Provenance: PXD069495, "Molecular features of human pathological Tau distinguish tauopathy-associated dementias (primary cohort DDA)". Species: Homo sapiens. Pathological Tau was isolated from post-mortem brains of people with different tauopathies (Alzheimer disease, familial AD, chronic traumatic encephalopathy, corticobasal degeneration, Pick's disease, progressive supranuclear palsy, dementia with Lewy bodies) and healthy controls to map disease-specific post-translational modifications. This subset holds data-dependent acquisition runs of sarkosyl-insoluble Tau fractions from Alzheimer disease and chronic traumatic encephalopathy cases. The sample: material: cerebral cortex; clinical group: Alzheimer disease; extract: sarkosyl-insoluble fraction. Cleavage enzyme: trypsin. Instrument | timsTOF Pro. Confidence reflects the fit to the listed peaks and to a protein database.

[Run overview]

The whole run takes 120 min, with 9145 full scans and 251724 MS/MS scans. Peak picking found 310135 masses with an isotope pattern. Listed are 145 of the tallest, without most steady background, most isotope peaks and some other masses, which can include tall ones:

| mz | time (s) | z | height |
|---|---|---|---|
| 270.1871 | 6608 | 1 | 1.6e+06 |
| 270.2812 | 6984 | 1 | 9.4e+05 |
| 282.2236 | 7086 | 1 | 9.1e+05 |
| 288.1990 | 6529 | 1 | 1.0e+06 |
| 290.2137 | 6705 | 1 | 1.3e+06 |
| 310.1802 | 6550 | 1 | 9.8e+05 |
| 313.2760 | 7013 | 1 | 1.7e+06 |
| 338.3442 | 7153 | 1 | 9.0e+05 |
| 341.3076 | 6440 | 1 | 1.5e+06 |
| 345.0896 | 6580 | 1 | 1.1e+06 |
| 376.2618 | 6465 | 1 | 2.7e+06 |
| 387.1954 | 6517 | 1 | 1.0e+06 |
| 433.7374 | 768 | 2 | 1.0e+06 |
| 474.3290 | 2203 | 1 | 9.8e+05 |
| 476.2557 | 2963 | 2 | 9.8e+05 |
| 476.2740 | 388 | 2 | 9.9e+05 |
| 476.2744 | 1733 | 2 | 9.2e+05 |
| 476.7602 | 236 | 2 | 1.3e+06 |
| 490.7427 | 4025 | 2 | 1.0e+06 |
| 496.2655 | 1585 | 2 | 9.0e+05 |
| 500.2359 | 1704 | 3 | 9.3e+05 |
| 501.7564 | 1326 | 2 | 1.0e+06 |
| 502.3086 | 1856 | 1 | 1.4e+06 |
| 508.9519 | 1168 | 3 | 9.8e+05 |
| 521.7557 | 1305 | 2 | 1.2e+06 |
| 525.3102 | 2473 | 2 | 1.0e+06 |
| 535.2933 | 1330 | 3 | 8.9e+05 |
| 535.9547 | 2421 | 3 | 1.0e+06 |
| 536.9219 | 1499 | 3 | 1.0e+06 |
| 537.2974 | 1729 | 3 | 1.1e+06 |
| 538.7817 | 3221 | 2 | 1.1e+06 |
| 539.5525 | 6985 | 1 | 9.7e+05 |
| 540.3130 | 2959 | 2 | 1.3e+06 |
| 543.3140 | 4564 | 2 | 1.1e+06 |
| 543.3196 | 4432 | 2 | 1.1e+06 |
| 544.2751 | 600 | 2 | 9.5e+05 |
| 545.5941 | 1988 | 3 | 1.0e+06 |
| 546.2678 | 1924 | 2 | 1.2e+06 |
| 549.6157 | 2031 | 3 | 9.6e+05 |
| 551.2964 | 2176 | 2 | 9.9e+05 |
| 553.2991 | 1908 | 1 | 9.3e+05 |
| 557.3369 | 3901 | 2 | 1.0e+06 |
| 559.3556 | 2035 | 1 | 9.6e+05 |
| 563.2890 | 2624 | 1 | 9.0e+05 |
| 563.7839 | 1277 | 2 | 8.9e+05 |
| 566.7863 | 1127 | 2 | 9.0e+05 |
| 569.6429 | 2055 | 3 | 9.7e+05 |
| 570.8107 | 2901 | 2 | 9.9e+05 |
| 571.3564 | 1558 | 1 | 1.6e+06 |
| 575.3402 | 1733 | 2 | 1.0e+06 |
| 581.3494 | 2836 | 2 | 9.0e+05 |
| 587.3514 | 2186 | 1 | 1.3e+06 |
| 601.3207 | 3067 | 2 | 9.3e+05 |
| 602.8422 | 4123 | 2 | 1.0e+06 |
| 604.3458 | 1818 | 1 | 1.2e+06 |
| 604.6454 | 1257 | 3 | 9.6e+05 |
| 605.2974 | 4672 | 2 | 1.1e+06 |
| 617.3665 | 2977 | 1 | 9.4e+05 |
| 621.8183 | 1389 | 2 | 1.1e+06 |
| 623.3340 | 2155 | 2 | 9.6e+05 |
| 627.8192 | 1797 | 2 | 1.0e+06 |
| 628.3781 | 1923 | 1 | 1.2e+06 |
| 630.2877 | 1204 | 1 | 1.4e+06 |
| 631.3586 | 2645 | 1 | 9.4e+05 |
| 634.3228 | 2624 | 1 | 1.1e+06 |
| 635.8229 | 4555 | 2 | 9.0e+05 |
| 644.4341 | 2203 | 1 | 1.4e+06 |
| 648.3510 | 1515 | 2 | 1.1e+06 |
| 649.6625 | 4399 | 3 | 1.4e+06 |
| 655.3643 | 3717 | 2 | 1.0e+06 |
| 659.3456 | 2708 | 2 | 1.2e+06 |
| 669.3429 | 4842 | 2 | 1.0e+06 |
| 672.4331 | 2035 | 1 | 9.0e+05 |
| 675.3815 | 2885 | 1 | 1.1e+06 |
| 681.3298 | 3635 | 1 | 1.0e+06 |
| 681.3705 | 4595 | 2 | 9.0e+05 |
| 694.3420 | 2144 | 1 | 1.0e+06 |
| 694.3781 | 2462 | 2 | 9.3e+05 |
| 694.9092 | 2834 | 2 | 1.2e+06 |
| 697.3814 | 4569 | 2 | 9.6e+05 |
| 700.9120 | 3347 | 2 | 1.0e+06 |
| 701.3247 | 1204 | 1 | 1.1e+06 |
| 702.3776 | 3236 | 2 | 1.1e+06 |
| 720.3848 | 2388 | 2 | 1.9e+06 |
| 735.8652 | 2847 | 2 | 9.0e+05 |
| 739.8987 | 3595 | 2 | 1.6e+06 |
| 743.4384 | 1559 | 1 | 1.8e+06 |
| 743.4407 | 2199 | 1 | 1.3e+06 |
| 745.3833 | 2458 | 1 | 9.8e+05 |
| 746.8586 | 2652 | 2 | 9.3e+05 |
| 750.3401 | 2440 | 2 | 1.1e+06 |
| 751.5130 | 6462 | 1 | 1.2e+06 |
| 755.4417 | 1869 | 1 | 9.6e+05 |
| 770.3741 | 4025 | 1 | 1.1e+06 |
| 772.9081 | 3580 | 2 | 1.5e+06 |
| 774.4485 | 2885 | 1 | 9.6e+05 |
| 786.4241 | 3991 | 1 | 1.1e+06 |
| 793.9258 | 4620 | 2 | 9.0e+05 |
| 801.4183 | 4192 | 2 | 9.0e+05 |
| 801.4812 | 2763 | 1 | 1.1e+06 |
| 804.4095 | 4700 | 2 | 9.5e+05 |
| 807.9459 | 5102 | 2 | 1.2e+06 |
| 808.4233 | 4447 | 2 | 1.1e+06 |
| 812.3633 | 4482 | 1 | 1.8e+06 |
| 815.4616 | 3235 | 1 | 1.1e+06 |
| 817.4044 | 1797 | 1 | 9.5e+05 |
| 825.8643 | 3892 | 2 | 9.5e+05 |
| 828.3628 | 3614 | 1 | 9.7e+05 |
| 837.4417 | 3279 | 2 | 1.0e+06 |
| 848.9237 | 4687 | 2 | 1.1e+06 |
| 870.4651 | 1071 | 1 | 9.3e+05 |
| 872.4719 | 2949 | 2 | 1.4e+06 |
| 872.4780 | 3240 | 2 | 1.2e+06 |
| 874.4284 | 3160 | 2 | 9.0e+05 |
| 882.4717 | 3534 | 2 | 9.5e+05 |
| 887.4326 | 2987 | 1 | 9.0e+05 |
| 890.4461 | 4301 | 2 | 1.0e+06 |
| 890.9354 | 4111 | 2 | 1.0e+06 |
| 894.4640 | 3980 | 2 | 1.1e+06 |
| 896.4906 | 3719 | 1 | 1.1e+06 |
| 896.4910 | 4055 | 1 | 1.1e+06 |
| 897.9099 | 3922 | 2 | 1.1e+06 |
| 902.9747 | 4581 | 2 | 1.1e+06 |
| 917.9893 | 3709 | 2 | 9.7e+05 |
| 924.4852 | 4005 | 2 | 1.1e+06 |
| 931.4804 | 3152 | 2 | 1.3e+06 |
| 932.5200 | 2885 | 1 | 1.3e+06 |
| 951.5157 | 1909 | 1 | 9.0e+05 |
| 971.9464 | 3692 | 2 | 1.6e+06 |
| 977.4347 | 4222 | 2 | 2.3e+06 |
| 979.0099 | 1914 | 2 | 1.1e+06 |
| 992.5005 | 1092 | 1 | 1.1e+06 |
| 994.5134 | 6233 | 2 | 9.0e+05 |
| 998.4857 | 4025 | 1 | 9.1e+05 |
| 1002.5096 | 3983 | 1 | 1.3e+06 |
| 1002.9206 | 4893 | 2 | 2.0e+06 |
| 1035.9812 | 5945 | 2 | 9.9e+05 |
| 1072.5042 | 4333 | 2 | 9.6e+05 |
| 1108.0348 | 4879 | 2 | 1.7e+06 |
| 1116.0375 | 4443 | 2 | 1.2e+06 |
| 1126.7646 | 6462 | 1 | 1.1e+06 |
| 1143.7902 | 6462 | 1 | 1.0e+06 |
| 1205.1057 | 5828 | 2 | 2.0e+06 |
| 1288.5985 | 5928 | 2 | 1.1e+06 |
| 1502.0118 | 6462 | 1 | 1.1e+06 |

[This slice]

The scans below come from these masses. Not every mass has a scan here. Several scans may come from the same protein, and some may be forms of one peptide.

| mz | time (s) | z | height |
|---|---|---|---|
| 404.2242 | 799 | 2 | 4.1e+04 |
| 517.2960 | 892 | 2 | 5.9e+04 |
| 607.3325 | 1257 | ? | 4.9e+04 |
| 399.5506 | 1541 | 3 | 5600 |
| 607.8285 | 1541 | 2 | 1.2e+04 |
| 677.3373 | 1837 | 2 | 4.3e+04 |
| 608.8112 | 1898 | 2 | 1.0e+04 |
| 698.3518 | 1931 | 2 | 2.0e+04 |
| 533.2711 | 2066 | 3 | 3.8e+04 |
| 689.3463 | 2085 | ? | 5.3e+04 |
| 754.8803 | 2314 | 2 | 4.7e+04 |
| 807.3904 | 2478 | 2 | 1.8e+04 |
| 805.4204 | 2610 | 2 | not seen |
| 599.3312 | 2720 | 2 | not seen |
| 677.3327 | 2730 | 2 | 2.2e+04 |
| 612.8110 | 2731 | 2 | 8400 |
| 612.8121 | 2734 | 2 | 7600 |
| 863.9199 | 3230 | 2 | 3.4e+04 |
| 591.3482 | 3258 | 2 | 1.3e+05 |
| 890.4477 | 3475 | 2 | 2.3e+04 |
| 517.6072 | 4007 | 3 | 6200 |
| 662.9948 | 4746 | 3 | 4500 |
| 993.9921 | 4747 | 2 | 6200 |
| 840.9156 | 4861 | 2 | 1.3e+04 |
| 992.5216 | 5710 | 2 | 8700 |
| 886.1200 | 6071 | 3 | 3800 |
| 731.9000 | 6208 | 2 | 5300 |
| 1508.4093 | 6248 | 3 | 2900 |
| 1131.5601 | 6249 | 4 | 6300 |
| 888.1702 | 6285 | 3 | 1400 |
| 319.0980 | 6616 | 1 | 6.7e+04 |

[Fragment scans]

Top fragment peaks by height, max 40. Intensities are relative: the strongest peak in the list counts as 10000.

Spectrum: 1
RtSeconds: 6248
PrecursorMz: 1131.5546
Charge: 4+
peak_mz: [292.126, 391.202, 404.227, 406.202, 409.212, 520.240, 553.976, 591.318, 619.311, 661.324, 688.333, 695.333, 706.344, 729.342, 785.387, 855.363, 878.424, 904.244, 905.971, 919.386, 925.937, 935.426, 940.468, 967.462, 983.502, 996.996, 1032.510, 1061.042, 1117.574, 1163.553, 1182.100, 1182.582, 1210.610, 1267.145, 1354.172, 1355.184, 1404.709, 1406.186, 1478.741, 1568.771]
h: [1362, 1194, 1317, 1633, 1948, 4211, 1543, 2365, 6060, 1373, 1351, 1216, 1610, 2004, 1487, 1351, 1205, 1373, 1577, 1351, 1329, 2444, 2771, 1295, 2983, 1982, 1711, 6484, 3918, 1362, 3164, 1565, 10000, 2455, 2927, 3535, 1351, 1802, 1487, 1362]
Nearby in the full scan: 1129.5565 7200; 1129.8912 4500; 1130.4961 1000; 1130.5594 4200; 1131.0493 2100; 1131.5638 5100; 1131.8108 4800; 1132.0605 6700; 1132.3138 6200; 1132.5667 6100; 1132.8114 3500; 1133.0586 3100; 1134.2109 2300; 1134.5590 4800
Identified fragments:
404.227: y3+
661.324: y5+
940.468: y17++
996.996: y18++
1032.510: y19++
1061.042: y20++
1117.574: y21++
1182.100: y22++
1210.610: y23++
1267.145: y24++
1354.172: y25++
1404.709: y26++
520.240: b4+
619.311: b5+
706.344: b6+
1163.553: b10+
1568.771: b13+
688.333: b6-H2O+
Peptide: DLYQVSNTELYEIFTC(+71.04)LGELGAIAQVHAENGDIIAQEQTR, 90%

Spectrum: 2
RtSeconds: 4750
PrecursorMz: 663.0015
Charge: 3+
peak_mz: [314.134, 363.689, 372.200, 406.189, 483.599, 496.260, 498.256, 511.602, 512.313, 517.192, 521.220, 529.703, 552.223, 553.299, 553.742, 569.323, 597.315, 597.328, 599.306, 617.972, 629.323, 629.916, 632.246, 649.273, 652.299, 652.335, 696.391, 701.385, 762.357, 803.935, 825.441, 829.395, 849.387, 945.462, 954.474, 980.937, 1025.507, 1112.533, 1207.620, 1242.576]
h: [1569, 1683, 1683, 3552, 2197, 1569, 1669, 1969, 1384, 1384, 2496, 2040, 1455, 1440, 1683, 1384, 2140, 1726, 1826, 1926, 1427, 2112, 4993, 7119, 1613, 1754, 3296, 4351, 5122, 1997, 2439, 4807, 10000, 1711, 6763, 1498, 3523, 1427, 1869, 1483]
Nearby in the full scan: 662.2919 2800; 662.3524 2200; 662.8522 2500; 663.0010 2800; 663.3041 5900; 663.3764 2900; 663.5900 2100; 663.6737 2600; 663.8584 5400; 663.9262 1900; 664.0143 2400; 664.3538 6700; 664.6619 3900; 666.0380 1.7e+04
Identified fragments:
406.189: y3+
521.220: y4+
649.273: y5+
762.357: y6+
849.387: y7+
597.328: b6+
696.391: b7+
825.441: b8+
954.474: b9+
1025.507: b10+
632.246: y5-NH3+
945.462: y8-NH3+
1207.620: b12-H2O+
314.134: internal PTD
498.256: internal PTDLA
Peptide: VPTDLAVEEALSLQDGC(+71.04)R, 99%

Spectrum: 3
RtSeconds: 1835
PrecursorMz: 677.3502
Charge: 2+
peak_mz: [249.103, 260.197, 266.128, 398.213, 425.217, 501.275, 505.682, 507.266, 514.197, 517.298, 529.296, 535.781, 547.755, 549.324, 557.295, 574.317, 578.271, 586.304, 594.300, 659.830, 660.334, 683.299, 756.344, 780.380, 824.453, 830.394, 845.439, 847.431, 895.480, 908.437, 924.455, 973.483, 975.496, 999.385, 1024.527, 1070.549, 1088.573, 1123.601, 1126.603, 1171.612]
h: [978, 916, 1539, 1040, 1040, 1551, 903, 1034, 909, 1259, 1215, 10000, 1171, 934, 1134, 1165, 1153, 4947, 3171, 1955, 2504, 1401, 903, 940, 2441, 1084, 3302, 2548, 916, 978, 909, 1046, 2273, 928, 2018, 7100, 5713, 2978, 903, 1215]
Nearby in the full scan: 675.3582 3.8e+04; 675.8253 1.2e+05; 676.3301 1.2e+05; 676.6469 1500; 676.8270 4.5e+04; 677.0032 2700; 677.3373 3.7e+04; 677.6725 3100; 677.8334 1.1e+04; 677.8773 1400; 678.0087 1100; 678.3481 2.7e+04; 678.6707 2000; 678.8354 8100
Identified fragments:
260.197: y2+
574.317: y5+
847.431: y7+
975.496: y8+
1088.573: y9+
266.128: b2+
507.266: b4+
594.300: b5+
780.380: b6+
908.437: b7+
547.755: b9++
557.295: y5-NH3+
535.781: y9-H2O++
Peptide: HQIQSWQGELK, 99%

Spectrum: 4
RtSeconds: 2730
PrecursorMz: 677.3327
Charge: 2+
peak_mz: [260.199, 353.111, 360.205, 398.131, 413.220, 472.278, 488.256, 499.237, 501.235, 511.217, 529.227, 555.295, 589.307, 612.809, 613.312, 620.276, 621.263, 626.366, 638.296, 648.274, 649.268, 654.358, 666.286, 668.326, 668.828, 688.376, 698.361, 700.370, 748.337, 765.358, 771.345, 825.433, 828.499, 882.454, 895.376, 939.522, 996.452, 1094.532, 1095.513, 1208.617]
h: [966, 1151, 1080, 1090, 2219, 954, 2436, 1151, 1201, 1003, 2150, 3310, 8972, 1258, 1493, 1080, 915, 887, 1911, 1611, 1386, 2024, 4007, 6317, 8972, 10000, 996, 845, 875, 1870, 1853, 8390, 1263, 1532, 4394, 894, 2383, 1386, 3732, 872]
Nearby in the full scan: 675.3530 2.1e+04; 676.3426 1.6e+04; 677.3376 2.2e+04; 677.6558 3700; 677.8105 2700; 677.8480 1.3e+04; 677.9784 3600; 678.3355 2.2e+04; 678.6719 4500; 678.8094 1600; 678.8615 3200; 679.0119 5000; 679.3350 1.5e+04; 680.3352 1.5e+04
Identified fragments:
488.256: y5+
589.307: y6+
688.376: y7+
825.433: y8+
413.220: y8++
555.295: y11++
612.809: y12++
529.227: b5+
666.286: b6+
765.358: b7+
398.131: b4-H2O+
511.217: b5-H2O+
648.274: b6-H2O+
501.235: a5+
668.326: precursor-H2O++
613.312: y12++ iso1
668.828: precursor-H2O++ iso1
Peptide: EDGNLHVTQGAGR, 99%

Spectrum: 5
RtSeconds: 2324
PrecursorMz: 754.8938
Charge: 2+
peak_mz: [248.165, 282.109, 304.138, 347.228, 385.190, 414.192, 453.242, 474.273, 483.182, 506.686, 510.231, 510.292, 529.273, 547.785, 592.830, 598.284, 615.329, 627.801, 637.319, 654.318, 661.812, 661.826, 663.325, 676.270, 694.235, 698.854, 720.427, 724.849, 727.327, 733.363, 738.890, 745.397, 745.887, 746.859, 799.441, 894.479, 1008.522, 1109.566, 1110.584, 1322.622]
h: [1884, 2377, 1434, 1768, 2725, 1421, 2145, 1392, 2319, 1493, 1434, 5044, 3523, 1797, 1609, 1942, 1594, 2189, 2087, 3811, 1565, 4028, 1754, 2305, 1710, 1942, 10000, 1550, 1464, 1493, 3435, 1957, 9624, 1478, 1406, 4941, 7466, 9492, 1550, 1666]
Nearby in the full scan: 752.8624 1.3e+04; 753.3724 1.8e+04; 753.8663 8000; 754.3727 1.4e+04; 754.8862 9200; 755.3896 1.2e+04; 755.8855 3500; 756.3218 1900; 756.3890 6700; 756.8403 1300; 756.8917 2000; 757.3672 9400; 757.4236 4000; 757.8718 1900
Identified fragments:
248.165: y2+
347.228: y3+
510.292: y4+
720.427: y6+
894.479: y7+
1008.522: y8+
1109.566: y9+
654.318: y11-NH3++
598.284: b6-NH3+
745.887: precursor-H2O++
385.190: internal C(+71.04)PL
Peptide: IASQTNC(+71.04)PLYVTK, 99%

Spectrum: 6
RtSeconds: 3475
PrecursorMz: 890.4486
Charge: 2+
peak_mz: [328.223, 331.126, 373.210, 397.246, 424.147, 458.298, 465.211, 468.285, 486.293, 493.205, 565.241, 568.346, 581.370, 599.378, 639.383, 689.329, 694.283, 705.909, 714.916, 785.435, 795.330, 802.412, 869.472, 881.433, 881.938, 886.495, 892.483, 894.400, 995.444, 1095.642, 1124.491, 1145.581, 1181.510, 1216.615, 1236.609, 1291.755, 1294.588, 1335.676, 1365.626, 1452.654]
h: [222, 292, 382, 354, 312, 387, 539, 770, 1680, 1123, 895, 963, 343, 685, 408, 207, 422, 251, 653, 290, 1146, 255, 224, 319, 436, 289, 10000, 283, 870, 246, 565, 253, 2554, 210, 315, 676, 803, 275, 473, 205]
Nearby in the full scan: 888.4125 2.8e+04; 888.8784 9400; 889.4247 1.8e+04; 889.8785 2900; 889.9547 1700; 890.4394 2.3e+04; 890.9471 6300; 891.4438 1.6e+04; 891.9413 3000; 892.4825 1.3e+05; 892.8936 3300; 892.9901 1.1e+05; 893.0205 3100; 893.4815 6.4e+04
Identified fragments:
565.241: y4+
694.283: y5+
795.330: y6+
894.400: y7+
995.444: y8+
1124.491: y9+
1181.510: y10+
1294.588: y11+
1365.626: y12+
1452.654: y13+
328.223: b3+
486.293: b5+
599.378: b6+
785.435: b8+
886.495: b9+
397.246: b4-H2O+
468.285: b5-H2O+
581.370: b6-H2O+
458.298: a5+
881.433: precursor-H2O++
881.938: precursor-NH3++
373.210: internal LTSA
Peptide: LLTSAIGETVTEC(+71.04)ESR, 99%

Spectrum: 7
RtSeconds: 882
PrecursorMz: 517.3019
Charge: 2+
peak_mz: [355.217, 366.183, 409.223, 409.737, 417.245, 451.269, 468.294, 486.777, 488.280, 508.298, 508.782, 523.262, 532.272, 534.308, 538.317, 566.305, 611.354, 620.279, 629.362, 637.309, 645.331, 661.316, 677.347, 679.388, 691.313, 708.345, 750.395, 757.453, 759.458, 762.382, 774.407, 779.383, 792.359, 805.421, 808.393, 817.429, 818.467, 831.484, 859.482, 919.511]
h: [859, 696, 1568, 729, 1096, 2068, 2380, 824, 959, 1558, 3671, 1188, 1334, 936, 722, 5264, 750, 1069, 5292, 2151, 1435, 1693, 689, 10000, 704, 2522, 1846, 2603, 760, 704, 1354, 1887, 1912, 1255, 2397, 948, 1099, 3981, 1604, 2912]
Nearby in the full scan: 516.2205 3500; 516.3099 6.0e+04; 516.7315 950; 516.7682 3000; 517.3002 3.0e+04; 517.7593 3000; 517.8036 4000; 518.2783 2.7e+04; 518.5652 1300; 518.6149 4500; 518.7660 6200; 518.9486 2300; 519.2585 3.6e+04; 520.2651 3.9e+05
Identified fragments:
468.294: y4+
679.388: y6+
566.305: b5+
859.482: b8+
451.269: y4-NH3+
818.467: y7-NH3+
409.737: y7-NH3++
919.511: y8-NH3+
831.484: a8+
508.298: precursor-H2O++
508.782: precursor-NH3++
Peptide: PTRPNPPVR, 65%

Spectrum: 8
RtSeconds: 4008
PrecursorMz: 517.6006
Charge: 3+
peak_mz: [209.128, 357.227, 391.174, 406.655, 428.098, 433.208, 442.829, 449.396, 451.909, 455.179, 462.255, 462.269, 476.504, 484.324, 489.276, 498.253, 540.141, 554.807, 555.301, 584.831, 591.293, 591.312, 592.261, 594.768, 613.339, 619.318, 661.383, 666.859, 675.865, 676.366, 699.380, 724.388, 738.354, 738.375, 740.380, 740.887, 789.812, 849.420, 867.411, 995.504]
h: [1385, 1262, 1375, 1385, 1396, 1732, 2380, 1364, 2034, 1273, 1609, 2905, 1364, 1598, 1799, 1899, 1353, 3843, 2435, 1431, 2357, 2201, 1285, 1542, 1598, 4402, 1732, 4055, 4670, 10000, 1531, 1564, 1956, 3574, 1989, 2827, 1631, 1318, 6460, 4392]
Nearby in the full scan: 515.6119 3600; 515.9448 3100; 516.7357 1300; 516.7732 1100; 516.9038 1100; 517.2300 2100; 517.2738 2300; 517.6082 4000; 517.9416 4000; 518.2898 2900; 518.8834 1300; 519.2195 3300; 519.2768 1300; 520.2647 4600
Identified fragments:
462.255: y4+
591.293: y5+
738.375: y6+
867.411: y7+
995.504: y8+
498.253: y8++
554.807: y9++
675.865: y11++
740.380: y12++
666.859: y11-H2O++
740.887: y12++ iso1
Peptide: AEELLKEFESEVK, 99%

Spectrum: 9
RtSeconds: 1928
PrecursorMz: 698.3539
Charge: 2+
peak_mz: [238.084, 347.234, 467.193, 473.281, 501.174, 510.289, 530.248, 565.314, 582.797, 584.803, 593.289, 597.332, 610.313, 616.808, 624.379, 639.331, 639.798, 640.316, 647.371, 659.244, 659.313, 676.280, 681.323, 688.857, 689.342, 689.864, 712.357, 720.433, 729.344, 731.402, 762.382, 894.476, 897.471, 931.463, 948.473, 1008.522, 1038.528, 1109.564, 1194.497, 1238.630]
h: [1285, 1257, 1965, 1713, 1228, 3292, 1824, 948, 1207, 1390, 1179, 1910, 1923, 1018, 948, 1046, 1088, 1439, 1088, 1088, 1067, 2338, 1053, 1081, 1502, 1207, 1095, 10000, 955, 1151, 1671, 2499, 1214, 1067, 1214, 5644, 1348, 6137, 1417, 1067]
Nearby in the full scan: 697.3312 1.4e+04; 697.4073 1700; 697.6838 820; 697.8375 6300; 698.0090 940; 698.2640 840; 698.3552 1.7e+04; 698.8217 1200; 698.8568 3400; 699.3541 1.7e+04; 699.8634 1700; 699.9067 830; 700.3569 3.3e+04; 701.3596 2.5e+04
Against scan 5, the neutral mass is about 113.08 Da lighter. Recurring here: scan 5's y3+, y4+, y6+, y7+, y8+ and y9+.
Identified fragments:
347.234: y3+
510.289: y4+
720.433: y6+
894.476: y7+
1008.522: y8+
1109.564: y9+
676.280: b6+
610.313: y10-H2O++
659.244: b6-NH3+
689.342: precursor-H2O++
473.281: internal PLYV
Peptide: ASQTNC(+71.04)PLYVTK, 99%

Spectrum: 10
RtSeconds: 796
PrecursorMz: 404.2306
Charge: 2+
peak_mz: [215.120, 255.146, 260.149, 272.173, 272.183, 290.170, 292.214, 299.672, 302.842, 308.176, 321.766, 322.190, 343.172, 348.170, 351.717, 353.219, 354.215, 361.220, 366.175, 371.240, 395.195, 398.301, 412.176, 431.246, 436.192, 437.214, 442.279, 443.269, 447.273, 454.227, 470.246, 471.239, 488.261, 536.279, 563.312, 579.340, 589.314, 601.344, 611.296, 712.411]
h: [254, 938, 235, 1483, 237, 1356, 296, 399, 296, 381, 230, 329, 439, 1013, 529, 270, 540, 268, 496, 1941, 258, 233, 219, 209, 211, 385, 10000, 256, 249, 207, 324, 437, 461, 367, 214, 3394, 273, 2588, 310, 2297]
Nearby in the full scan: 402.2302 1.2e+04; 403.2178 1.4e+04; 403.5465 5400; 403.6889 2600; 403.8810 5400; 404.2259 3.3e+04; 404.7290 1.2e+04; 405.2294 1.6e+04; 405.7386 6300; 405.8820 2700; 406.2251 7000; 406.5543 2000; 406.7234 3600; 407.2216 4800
Identified fragments:
272.173: y2+
371.240: y3+
442.279: y4+
579.340: y5+
290.170: y5++
366.175: b3+
437.214: b4+
536.279: b5+
255.146: y2-NH3+
354.215: y3-NH3+
348.170: b3-H2O+
322.190: internal LHA
Peptide: DLHAVPR, 95%

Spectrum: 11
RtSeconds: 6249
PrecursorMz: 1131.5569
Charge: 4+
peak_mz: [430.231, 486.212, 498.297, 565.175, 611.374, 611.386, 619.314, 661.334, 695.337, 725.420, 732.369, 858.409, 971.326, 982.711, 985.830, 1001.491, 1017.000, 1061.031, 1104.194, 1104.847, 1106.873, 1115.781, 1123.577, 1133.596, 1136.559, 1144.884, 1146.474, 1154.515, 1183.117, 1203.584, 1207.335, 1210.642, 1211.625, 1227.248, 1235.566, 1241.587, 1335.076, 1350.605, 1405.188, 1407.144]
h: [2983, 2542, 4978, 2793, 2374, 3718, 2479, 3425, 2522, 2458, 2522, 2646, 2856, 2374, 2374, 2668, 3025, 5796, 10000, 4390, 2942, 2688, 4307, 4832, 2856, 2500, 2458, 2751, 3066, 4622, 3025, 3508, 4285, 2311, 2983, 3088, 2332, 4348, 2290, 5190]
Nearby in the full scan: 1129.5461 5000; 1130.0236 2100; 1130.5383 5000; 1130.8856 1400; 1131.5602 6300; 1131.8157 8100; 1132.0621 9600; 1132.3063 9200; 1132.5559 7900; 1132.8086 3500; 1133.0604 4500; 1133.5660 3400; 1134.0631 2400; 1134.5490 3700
Same precursor as scan 1 and at about the same time. Shared peaks include scan 1's b5+, y5+ and y20++.
Identified fragments:
661.334: y5+
732.369: y6+
1061.031: y20++
1210.642: y23++
985.830: y27+++
619.314: b5+
Peptide: DLYQVSNTELYEIFTC(+71.04)LGELGAIAQVHAENGDIIAQEQTR, 60%

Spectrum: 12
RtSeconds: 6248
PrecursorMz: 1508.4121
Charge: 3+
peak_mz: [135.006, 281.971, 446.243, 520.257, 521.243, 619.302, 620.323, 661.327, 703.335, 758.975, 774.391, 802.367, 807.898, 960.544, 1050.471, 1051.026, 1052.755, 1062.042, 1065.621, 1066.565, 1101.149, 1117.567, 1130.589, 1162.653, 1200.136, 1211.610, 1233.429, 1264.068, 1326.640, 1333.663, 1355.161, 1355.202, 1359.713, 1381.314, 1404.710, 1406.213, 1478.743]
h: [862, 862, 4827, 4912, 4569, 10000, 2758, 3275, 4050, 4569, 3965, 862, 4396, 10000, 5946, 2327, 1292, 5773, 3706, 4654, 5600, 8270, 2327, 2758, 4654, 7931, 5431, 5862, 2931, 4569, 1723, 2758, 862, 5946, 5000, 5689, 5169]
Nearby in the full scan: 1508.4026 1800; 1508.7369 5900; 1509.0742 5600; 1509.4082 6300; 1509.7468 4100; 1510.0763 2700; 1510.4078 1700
Same neutral mass as scan 1, in a different charge state and at about the same time. Shared peaks include that scan's b5+, y5+, y21++ and y26++.
Identified fragments:
661.327: y5+
1130.589: y10+
1117.567: y21++
1404.710: y26++
619.302: b5+
1050.471: b9+
1326.640: b11+
802.367: b7-H2O+
Peptide: DLYQVSNTELYEIFTC(+71.04)LGELGAIAQVHAENGDIIAQEQTR, 60%

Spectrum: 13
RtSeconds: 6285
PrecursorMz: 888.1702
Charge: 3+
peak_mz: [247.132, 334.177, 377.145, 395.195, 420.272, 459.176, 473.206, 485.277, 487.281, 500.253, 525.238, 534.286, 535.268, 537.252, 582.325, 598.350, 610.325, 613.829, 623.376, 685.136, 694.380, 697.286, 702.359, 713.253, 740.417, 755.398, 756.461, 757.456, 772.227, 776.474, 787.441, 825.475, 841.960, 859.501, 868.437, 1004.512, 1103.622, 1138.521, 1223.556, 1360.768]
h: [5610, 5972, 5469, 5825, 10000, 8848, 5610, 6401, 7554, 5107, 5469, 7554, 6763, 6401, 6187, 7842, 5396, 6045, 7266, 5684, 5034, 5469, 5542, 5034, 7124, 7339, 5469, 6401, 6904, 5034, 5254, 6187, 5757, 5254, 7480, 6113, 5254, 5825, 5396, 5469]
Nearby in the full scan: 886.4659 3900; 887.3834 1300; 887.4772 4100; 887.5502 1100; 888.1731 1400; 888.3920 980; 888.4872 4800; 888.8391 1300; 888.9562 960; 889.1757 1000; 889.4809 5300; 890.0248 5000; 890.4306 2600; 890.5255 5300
Identified fragments:
787.441: y7+
334.177: b3+
610.325: b5+
598.350: y11-NH3++
1103.622: b10-H2O+
582.325: a5+
Peptide: YLGLYTILPSELSLQLAEVALDLK, 60%

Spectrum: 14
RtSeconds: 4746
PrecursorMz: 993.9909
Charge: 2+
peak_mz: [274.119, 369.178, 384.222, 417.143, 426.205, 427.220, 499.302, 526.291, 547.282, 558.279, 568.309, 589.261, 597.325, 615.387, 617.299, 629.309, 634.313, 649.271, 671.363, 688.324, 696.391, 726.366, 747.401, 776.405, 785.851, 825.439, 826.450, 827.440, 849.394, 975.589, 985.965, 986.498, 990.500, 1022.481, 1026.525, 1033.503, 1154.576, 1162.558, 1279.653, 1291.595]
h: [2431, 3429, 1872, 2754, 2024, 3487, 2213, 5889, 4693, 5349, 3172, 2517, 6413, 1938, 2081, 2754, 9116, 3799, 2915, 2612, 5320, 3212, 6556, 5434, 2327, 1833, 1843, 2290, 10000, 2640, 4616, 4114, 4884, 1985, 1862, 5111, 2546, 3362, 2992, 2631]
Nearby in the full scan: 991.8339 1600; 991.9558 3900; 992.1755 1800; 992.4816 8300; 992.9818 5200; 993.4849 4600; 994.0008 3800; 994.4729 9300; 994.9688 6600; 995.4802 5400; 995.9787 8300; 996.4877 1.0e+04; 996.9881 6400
Same neutral mass as scan 2, at another charge and at about the same time. The peaks in common include that scan's b6+, b7+, b8+, y5+ and y7+.
Identified fragments:
649.271: y5+
849.394: y7+
1033.503: y9+
1162.558: y10+
1291.595: y11+
526.291: b5+
597.325: b6+
696.391: b7+
825.439: b8+
427.220: internal PTDL
826.450: b8+ iso1
Peptide: VPTDLAVEEALSLQDGC(+71.04)R, 90%

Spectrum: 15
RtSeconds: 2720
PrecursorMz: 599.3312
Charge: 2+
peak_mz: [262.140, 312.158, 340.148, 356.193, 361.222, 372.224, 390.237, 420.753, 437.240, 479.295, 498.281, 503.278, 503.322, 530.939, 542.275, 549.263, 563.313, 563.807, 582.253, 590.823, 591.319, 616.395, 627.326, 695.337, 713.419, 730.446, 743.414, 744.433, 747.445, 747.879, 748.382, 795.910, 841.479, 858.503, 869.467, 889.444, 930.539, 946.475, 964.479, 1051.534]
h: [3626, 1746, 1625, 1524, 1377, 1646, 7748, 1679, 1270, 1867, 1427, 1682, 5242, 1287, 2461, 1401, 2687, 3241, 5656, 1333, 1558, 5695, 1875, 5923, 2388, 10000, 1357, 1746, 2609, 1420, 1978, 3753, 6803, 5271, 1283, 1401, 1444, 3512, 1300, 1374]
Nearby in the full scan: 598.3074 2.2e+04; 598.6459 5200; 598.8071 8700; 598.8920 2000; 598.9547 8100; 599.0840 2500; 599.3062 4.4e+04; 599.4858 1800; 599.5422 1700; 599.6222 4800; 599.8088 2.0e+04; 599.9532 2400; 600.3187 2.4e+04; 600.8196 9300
Identified fragments:
262.140: y2+
390.237: y3+
503.322: y4+
616.395: y5+
730.446: y6+
858.503: y7+
479.295: y8++
340.148: b3+
582.253: b5+
695.337: b6+
1051.534: b9+
372.224: y3-H2O+
713.419: y6-NH3+
841.479: y7-NH3+
420.753: y7-H2O++
312.158: a3+
590.823: precursor-NH3++
356.193: internal QNL
591.319: precursor-NH3++ iso1
Peptide: (-17.03)-QEVQNLIKDK, 99%

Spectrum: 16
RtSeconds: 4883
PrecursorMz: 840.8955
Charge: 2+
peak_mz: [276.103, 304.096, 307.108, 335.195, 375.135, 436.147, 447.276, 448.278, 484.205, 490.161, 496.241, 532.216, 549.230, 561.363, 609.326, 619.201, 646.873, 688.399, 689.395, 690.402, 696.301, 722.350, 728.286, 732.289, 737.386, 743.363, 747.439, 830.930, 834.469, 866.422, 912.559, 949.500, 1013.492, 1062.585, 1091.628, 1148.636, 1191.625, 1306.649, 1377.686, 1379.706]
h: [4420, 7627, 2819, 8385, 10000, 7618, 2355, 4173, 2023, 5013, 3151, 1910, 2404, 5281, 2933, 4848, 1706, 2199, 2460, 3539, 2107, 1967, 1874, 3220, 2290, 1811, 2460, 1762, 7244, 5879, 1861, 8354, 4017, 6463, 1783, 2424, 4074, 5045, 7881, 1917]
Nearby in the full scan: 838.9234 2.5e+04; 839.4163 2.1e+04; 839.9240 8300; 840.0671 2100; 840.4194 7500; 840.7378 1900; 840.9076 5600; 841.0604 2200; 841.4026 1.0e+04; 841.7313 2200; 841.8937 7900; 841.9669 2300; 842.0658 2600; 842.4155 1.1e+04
Identified fragments:
335.195: y3+
448.278: y4+
561.363: y5+
747.439: y6+
834.469: y7+
949.500: y8+
1062.585: y9+
1191.625: y10+
1306.649: y11+
1377.686: y12+
304.096: b2+
375.135: b3+
490.161: b4+
619.201: b5+
732.289: b6+
276.103: a2+
Peptide: C(+71.04)EADELDSWLLSTK, 99%

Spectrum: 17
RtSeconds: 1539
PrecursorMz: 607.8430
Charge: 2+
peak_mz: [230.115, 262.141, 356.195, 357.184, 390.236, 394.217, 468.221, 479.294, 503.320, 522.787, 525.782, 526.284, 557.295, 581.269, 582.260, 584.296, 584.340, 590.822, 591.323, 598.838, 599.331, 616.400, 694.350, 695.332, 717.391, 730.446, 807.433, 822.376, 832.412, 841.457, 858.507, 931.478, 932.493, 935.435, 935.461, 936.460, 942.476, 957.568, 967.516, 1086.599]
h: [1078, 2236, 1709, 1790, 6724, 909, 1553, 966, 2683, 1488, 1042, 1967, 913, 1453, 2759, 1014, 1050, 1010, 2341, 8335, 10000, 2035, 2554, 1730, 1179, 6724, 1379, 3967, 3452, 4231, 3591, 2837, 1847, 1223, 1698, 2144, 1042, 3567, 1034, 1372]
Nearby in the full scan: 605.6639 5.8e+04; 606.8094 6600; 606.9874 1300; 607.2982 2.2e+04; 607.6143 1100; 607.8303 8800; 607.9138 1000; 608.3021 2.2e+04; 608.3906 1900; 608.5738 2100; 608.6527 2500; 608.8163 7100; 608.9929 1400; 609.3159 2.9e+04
Relative to scan 15, the neutral mass is about 17.02 Da heavier. Recurring here: that scan's y2+, y3+, y4+, y5+, y6+, y7+ and y8++.
Identified fragments:
262.141: y2+
390.236: y3+
503.320: y4+
616.400: y5+
730.446: y6+
858.507: y7+
957.568: y8+
479.294: y8++
1086.599: y9+
581.269: b5-H2O+
582.260: b5-NH3+
694.350: b6-H2O+
695.332: b6-NH3+
807.433: b7-H2O+
525.782: b9-H2O++
526.284: b9-NH3++
230.115: a2+
598.838: precursor-H2O++
599.331: precursor-NH3++
356.195: internal QNL
Peptide: QEVQNLIKDK, 99%

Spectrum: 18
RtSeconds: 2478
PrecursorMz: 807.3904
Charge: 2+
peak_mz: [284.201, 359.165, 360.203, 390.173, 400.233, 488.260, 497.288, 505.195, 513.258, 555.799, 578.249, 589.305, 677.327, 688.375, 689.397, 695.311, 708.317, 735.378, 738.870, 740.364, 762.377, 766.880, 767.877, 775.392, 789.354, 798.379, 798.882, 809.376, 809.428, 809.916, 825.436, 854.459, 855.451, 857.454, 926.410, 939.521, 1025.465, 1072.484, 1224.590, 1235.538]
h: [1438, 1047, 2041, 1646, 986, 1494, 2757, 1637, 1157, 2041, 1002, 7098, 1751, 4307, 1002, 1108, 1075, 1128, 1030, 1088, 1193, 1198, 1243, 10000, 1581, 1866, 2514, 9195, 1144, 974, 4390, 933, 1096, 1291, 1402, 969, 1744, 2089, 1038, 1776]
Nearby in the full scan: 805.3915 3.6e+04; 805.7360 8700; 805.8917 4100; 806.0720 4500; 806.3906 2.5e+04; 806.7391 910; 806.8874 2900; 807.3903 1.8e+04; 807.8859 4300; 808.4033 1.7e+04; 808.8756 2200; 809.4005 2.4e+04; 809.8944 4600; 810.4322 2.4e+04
Compared with scan 4, the neutral mass is about 260.12 Da heavier. Shared peaks include scan 4's y5+, y6+, y7+ and y8+. Moved by the same mass: scan 4's b5+ to 789.354 (b7+ here), b6+ to 926.410 (b8+ here), b7+ to 1025.465 (b9+ here).
Identified fragments:
360.203: y4+
488.260: y5+
589.305: y6+
688.375: y7+
825.436: y8+
1224.590: y12+
677.327: y13++
390.173: b3+
505.195: b4+
789.354: b7+
926.410: b8+
1025.465: b9+
775.392: precursor-CH4SO++
798.379: precursor-H2O++
798.882: precursor-NH3++
Peptide: M(+15.99)LEDGNLHVTQGAGR, 99%

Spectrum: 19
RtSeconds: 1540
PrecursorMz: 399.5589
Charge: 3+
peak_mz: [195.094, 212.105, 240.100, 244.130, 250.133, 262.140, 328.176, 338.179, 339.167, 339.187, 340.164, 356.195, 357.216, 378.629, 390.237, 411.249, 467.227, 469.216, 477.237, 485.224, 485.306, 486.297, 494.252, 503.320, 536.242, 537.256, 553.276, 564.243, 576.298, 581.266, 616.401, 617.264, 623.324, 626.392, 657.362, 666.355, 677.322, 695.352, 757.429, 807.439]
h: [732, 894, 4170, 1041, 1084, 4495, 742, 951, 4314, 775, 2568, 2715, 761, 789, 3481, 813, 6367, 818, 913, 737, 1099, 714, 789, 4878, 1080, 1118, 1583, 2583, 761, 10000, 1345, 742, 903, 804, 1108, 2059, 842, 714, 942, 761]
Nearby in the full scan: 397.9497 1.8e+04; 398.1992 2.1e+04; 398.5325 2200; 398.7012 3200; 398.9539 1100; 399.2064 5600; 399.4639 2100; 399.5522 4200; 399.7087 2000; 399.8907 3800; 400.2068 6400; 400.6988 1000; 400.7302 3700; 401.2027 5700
Relative to scan 17, this peptide measures about 18.02 Da lighter. Shared peaks include that scan's y2+, y3+, y4+ and y5+.
Identified fragments:
262.140: y2+
390.237: y3+
503.320: y4+
616.401: y5+
240.100: b2+
339.167: b3+
467.227: b4+
581.266: b5+
807.439: b7+
244.130: y2-H2O+
485.306: y4-H2O+
486.297: y4-NH3+
357.216: y6-NH3++
564.243: b5-NH3+
677.322: b6-NH3+
212.105: a2+
553.276: a5+
356.195: internal QNL
Peptide: QE(-18.01)VQNLIKDK, 85%

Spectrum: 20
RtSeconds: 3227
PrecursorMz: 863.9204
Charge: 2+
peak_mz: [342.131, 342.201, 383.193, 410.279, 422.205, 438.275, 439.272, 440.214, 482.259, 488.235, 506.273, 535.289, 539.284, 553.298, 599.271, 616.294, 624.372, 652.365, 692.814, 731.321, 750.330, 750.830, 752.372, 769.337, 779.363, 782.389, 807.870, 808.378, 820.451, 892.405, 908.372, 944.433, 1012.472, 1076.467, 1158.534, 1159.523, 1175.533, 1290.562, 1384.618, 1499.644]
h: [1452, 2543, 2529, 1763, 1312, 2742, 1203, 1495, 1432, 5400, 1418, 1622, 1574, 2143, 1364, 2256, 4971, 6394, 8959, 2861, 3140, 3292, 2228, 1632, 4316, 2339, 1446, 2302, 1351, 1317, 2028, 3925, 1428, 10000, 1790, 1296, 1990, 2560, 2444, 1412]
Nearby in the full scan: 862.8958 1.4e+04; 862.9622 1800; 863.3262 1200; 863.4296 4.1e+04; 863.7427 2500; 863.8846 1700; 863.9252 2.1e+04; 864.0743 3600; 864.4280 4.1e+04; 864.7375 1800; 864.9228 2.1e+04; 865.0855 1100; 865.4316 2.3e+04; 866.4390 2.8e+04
Identified fragments:
488.235: y4+
616.294: y5+
731.321: y6+
944.433: y8+
1158.534: y10+
1384.618: y12+
692.814: y12++
1499.644: y13+
750.330: y13++
342.201: b3+
782.389: b7+
599.271: y5-NH3+
342.131: internal DPE
440.214: internal VDQP
750.830: y13++ iso1
Peptide: LLDPEDVNVDQPDEK via the M+1 peak, 90%

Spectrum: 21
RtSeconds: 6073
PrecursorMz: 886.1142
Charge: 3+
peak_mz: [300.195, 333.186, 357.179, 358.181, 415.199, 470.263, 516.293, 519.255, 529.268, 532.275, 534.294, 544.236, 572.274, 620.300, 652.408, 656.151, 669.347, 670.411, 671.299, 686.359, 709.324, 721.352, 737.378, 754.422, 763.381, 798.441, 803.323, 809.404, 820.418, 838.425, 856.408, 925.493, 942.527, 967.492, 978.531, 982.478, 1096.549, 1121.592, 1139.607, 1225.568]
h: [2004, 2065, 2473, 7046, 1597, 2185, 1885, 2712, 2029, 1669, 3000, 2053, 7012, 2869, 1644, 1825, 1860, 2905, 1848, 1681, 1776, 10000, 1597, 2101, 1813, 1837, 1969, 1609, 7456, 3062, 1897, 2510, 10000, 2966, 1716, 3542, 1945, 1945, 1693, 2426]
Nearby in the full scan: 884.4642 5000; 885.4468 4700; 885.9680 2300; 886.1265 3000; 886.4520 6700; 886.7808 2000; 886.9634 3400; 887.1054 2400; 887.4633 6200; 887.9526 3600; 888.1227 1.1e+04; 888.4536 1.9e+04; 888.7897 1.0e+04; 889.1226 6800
Identified fragments:
333.186: y3+
519.255: y5+
620.300: y6+
721.352: y7+
820.418: y8+
967.492: y9+
670.411: b7+
856.408: y16-NH3++
652.408: b7-H2O+
300.195: internal SIV
Peptide: LSSIVGLEEEAQSFAQFVTTGESAR, 90%

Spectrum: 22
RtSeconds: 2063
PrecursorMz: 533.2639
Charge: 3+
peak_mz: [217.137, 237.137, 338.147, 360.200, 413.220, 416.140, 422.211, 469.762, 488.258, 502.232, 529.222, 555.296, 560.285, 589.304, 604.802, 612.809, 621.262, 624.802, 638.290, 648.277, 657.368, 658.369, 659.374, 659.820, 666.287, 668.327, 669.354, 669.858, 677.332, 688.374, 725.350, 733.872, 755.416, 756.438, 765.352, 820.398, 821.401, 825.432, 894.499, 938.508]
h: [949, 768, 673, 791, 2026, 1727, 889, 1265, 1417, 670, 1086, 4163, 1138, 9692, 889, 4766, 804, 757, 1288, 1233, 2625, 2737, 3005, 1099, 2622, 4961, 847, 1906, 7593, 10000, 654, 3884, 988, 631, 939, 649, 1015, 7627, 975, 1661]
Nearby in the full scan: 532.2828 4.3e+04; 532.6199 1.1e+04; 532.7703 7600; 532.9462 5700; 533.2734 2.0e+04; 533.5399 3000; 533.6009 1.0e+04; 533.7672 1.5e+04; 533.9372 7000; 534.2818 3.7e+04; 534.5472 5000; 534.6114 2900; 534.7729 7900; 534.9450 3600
Compared with scan 18, the neutral mass is about 16.00 Da lighter. Recurring here: scan 18's y4+, y5+, y6+, y7+, y8+ and y13++.
Identified fragments:
360.200: y4+
488.258: y5+
589.304: y6+
688.374: y7+
825.432: y8+
413.220: y8++
938.508: y9+
469.762: y9++
555.296: y11++
612.809: y12++
677.332: y13++
733.872: y14++
668.327: y13-H2O++
725.350: y14-NH3++
217.137: a2+
237.137: internal HV
416.140: internal EDGN
Peptide: MLEDGNLHVTQGAGR, 99%

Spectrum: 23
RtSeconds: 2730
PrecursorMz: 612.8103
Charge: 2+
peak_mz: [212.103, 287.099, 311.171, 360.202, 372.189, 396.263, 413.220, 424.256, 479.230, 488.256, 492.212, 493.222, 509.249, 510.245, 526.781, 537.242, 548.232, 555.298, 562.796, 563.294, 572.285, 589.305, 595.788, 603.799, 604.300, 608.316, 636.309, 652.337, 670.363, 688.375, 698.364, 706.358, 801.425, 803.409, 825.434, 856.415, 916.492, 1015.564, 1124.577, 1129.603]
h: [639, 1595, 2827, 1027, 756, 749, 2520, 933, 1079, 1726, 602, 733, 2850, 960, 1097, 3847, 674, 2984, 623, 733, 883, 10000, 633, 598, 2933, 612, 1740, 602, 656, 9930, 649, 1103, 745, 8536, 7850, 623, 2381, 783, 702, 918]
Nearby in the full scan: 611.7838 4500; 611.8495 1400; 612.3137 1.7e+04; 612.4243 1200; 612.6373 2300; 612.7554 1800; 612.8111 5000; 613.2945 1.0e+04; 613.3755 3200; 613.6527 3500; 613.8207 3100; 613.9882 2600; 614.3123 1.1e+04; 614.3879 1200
Relative to scan 4, the neutral mass is about 129.04 Da lighter. Shared peaks include scan 4's y5+, y6+, y7+, y8+, y8++ and y11++. Shifted by that mass: that scan's b6+ to 537.242 (b5+ here), b7+ to 636.309 (b6+ here).
Identified fragments:
360.202: y4+
488.256: y5+
589.305: y6+
688.375: y7+
825.434: y8+
413.220: y8++
526.781: y10++
555.298: y11++
287.099: b3+
537.242: b5+
636.309: b6+
572.285: y6-NH3+
670.363: y7-H2O+
509.249: a5+
608.316: a6+
603.799: precursor-H2O++
604.300: precursor-NH3++
Peptide: DGNLHVTQGAGR, 99%

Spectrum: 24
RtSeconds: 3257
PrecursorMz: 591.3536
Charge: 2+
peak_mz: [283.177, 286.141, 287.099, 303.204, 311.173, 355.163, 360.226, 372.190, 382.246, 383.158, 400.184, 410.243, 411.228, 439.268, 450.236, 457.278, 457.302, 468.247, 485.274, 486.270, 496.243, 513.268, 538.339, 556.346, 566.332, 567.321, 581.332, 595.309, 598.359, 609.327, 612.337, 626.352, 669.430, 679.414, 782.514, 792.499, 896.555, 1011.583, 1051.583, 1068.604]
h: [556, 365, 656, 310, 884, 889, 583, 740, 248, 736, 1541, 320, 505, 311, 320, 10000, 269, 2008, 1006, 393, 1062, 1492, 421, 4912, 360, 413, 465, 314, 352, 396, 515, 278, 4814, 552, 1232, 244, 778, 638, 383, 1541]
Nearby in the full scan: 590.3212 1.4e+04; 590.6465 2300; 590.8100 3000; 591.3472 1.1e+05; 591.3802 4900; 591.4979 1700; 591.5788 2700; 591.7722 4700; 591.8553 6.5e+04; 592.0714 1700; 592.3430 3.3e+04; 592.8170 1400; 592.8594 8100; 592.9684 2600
Identified fragments:
303.204: y3+
360.226: y4+
457.278: y5+
556.346: y6+
669.430: y7+
782.514: y8+
896.555: y9+
1011.583: y10+
1068.604: y11+
286.141: b3+
400.184: b4+
513.268: b5+
626.352: b6+
1051.583: y11-NH3+
383.158: b4-NH3+
496.243: b5-NH3+
609.327: b6-NH3+
372.190: a4+
485.274: a5+
598.359: a6+
287.099: internal GDN
311.173: internal VPGG
Peptide: IGDNLIVPGGVK, 99%

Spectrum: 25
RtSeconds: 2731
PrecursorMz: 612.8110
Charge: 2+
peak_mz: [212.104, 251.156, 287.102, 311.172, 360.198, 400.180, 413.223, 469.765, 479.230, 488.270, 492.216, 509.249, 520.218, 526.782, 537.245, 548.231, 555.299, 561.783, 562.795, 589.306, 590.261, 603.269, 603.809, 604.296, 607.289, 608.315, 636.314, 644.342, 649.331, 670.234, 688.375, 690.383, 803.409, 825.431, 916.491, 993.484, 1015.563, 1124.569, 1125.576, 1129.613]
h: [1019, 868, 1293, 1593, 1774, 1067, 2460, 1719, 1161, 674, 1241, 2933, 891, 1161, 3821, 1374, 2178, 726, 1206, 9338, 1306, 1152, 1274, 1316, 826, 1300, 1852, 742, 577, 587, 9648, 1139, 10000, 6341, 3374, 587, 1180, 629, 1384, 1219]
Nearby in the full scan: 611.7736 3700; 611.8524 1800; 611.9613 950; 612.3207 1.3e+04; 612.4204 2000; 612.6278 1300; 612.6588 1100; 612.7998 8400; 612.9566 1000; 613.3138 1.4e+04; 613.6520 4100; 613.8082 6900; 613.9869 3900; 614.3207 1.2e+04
The same precursor as scan 23 and at about the same time. The peaks in common include that scan's b6+, y4+, y6+, y7+, y8+, y8++, y10++ and y11++.
Identified fragments:
360.198: y4+
589.306: y6+
688.375: y7+
825.431: y8+
413.223: y8++
469.765: y9++
526.782: y10++
555.299: y11++
287.102: b3+
400.180: b4+
537.245: b5+
636.314: b6+
993.484: b10+
520.218: b5-NH3+
509.249: a5+
608.315: a6+
603.809: precursor-H2O++
604.296: precursor-NH3++
Peptide: DGNLHVTQGAGR, 99%

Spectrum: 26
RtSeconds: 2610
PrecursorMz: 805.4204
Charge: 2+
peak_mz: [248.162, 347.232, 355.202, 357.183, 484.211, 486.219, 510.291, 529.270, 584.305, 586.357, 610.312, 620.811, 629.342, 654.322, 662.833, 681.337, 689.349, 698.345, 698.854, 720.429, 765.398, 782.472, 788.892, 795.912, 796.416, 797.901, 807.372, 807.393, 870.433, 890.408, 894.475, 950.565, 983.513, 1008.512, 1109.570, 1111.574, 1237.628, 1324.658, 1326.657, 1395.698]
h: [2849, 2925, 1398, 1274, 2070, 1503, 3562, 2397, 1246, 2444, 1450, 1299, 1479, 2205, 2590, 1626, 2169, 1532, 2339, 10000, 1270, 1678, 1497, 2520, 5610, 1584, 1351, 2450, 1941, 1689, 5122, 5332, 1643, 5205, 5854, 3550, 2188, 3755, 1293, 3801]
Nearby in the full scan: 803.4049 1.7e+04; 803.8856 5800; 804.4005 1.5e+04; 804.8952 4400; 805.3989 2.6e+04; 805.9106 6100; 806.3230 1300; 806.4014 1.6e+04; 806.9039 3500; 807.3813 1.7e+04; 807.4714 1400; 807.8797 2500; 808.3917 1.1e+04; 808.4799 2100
Relative to scan 5, the neutral mass is about 101.05 Da heavier. Shared peaks include scan 5's y2+, y3+, y4+, y6+, y7+, y8+ and y9+.
Identified fragments:
248.162: y2+
347.232: y3+
510.291: y4+
720.429: y6+
894.475: y7+
1008.512: y8+
1109.570: y9+
1237.628: y10+
1324.658: y11+
662.833: y11++
1395.698: y12+
698.345: y12++
890.408: b8+
610.312: y10-H2O++
654.322: y11-NH3++
689.349: y12-H2O++
355.202: b4-H2O+
584.305: b6-H2O+
796.416: precursor-H2O++
Peptide: TIASQTNC(+71.04)PLYVTK, 99%

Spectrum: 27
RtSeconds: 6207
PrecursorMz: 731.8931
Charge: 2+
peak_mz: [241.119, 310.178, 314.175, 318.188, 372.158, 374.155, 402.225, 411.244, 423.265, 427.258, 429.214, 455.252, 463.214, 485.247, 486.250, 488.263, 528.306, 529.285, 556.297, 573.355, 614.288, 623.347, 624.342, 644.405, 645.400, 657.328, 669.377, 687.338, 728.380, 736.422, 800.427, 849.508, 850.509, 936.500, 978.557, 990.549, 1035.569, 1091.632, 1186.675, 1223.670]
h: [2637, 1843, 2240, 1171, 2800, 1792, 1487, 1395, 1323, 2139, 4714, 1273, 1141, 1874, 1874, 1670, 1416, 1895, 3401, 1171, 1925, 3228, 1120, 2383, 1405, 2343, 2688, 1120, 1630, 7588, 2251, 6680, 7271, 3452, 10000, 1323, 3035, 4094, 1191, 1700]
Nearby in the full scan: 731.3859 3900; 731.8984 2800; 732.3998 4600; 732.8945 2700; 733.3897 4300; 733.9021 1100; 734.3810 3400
Identified fragments:
310.178: y2+
423.265: y3+
623.347: y5+
736.422: y6+
849.508: y7+
978.557: y8+
1091.632: y9+
372.158: b3+
485.247: b4+
614.288: b5+
314.175: internal IEA
427.258: internal IIEA
850.509: y7+ iso1
Peptide: LE(-18.01)M(+15.99)LEIIEAIYK, 90%

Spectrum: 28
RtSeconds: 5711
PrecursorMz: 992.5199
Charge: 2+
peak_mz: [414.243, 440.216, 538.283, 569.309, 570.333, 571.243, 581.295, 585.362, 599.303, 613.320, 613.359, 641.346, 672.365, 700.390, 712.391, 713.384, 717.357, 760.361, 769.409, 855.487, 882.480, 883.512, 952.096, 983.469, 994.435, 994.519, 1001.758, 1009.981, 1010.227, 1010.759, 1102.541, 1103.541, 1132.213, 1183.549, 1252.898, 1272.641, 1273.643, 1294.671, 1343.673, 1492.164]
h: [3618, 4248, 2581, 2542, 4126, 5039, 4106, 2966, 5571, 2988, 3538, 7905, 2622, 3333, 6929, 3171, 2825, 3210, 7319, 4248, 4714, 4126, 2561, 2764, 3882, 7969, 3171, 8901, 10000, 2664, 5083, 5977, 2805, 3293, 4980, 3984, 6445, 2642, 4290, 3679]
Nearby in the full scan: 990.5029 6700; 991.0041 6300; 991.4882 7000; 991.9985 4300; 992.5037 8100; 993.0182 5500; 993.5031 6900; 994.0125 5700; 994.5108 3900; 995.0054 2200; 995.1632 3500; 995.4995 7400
Identified fragments:
1102.541: y10+
1272.641: y12+
1343.673: y13+
641.346: b6+
712.391: b7+
769.409: b8+
882.480: b9+
613.320: y5-H2O+
599.303: y11-H2O++
1103.541: y10+ iso1
Peptide: AILDEVAGLGEAVDELNQK, 60%

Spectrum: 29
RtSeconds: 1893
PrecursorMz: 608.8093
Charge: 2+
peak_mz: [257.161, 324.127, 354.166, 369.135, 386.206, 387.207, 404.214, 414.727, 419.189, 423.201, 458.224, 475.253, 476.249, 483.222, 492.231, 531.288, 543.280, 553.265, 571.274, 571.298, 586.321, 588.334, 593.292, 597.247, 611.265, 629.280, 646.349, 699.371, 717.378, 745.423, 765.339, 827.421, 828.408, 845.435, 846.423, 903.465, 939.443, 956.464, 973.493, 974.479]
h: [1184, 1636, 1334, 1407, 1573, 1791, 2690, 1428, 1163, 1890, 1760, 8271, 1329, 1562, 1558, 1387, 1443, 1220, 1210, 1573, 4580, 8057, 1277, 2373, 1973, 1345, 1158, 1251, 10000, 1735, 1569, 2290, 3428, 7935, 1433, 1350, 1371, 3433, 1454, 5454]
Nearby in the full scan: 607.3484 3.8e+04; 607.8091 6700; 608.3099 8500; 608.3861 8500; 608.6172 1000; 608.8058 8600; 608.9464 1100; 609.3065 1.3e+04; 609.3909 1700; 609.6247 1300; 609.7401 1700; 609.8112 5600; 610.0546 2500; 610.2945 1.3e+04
Identified fragments:
404.214: y3+
475.253: y4+
588.334: y5+
717.378: y6+
845.435: y7+
974.479: y8+
629.280: b5+
257.161: y2-H2O+
386.206: y3-H2O+
458.224: y4-NH3+
699.371: y6-H2O+
827.421: y7-H2O+
828.408: y7-NH3+
956.464: y8-H2O+
354.166: b3-H2O+
611.265: b5-H2O+
Peptide: ELEQELAEQK, 99%

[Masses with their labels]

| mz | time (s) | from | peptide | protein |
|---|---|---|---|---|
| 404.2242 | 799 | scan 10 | DLHAVPR | DPYSL3 |
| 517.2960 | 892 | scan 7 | PTRPNPPVR (uncertain) | DPYSL3, if the peptide is right |
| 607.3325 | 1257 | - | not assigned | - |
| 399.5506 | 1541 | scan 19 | QE(-18.01)VQNLIKDK | DPYSL3 |
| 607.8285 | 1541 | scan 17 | QEVQNLIKDK | DPYSL3 |
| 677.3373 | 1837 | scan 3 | HQIQSWQGELK | SYNE1 |
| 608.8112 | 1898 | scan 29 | ELEQELAEQK | SYNE1 |
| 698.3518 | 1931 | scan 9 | ASQTNC(+71.04)PLYVTK | DPYSL3 |
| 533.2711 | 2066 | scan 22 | MLEDGNLHVTQGAGR | DPYSL3 |
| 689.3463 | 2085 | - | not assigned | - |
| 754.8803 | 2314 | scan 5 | IASQTNC(+71.04)PLYVTK | DPYSL3 |
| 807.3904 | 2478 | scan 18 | M(+15.99)LEDGNLHVTQGAGR | DPYSL3 |
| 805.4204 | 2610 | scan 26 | TIASQTNC(+71.04)PLYVTK | DPYSL3 |
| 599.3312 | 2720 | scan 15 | (-17.03)-QEVQNLIKDK | DPYSL3 |
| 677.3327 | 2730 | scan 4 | EDGNLHVTQGAGR | DPYSL3 |
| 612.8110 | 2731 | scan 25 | DGNLHVTQGAGR | DPYSL3 |
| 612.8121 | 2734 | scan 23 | DGNLHVTQGAGR | DPYSL3 |
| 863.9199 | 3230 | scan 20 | LLDPEDVNVDQPDEK via the M+1 peak | SPTBN2 |
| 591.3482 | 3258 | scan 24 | IGDNLIVPGGVK | DPYSL3 |
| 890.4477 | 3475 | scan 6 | LLTSAIGETVTEC(+71.04)ESR | SYNE1 |
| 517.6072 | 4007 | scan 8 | AEELLKEFESEVK | SYNE1 |
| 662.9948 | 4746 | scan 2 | VPTDLAVEEALSLQDGC(+71.04)R | SYNE1 |
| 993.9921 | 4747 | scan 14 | VPTDLAVEEALSLQDGC(+71.04)R | SYNE1 |
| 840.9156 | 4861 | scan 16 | C(+71.04)EADELDSWLLSTK | SYNE1 |
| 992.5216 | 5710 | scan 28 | AILDEVAGLGEAVDELNQK (uncertain) | SYNE1, if the peptide is right |
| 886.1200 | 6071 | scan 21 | LSSIVGLEEEAQSFAQFVTTGESAR | SYNE1 |
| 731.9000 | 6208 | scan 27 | LE(-18.01)M(+15.99)LEIIEAIYK | HPCAL4 |
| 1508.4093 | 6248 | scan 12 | DLYQVSNTELYEIFTC(+71.04)LGELGAIAQVHAENGDIIAQEQTR (uncertain) | DPYSL3, if the peptide is right |
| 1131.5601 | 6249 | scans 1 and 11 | DLYQVSNTELYEIFTC(+71.04)LGELGAIAQVHAENGDIIAQEQTR | DPYSL3 |
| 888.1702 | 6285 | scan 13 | YLGLYTILPSELSLQLAEVALDLK (uncertain) | SYNE1, if the peptide is right |
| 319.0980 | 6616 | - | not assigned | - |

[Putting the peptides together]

- Scans 1, 4, 5, 9, 10, 15, 17, 18, 19, 22, 23, 24, 25 and 26: 10 peptides of Dihydropyrimidinase-related protein 3 (DPYSL3, Q14195). These scans cover residues 45-56, 150-159, 172-211, 241-254, 453-467 and 490-496 of its 570 residues. Scans 7, 11 and 12 may belong here too.
- Scans 2, 3, 6, 8, 14, 16, 21 and 29: 7 peptides of Nesprin-1 (SYNE1, Q8NF91). These scans cover residues 1497-1521, 2233-2245, 4700-4717, 4856-4882, 6090-6103 and 6236-6245 of its 8797 residues. Scans 13 and 28 may belong here too.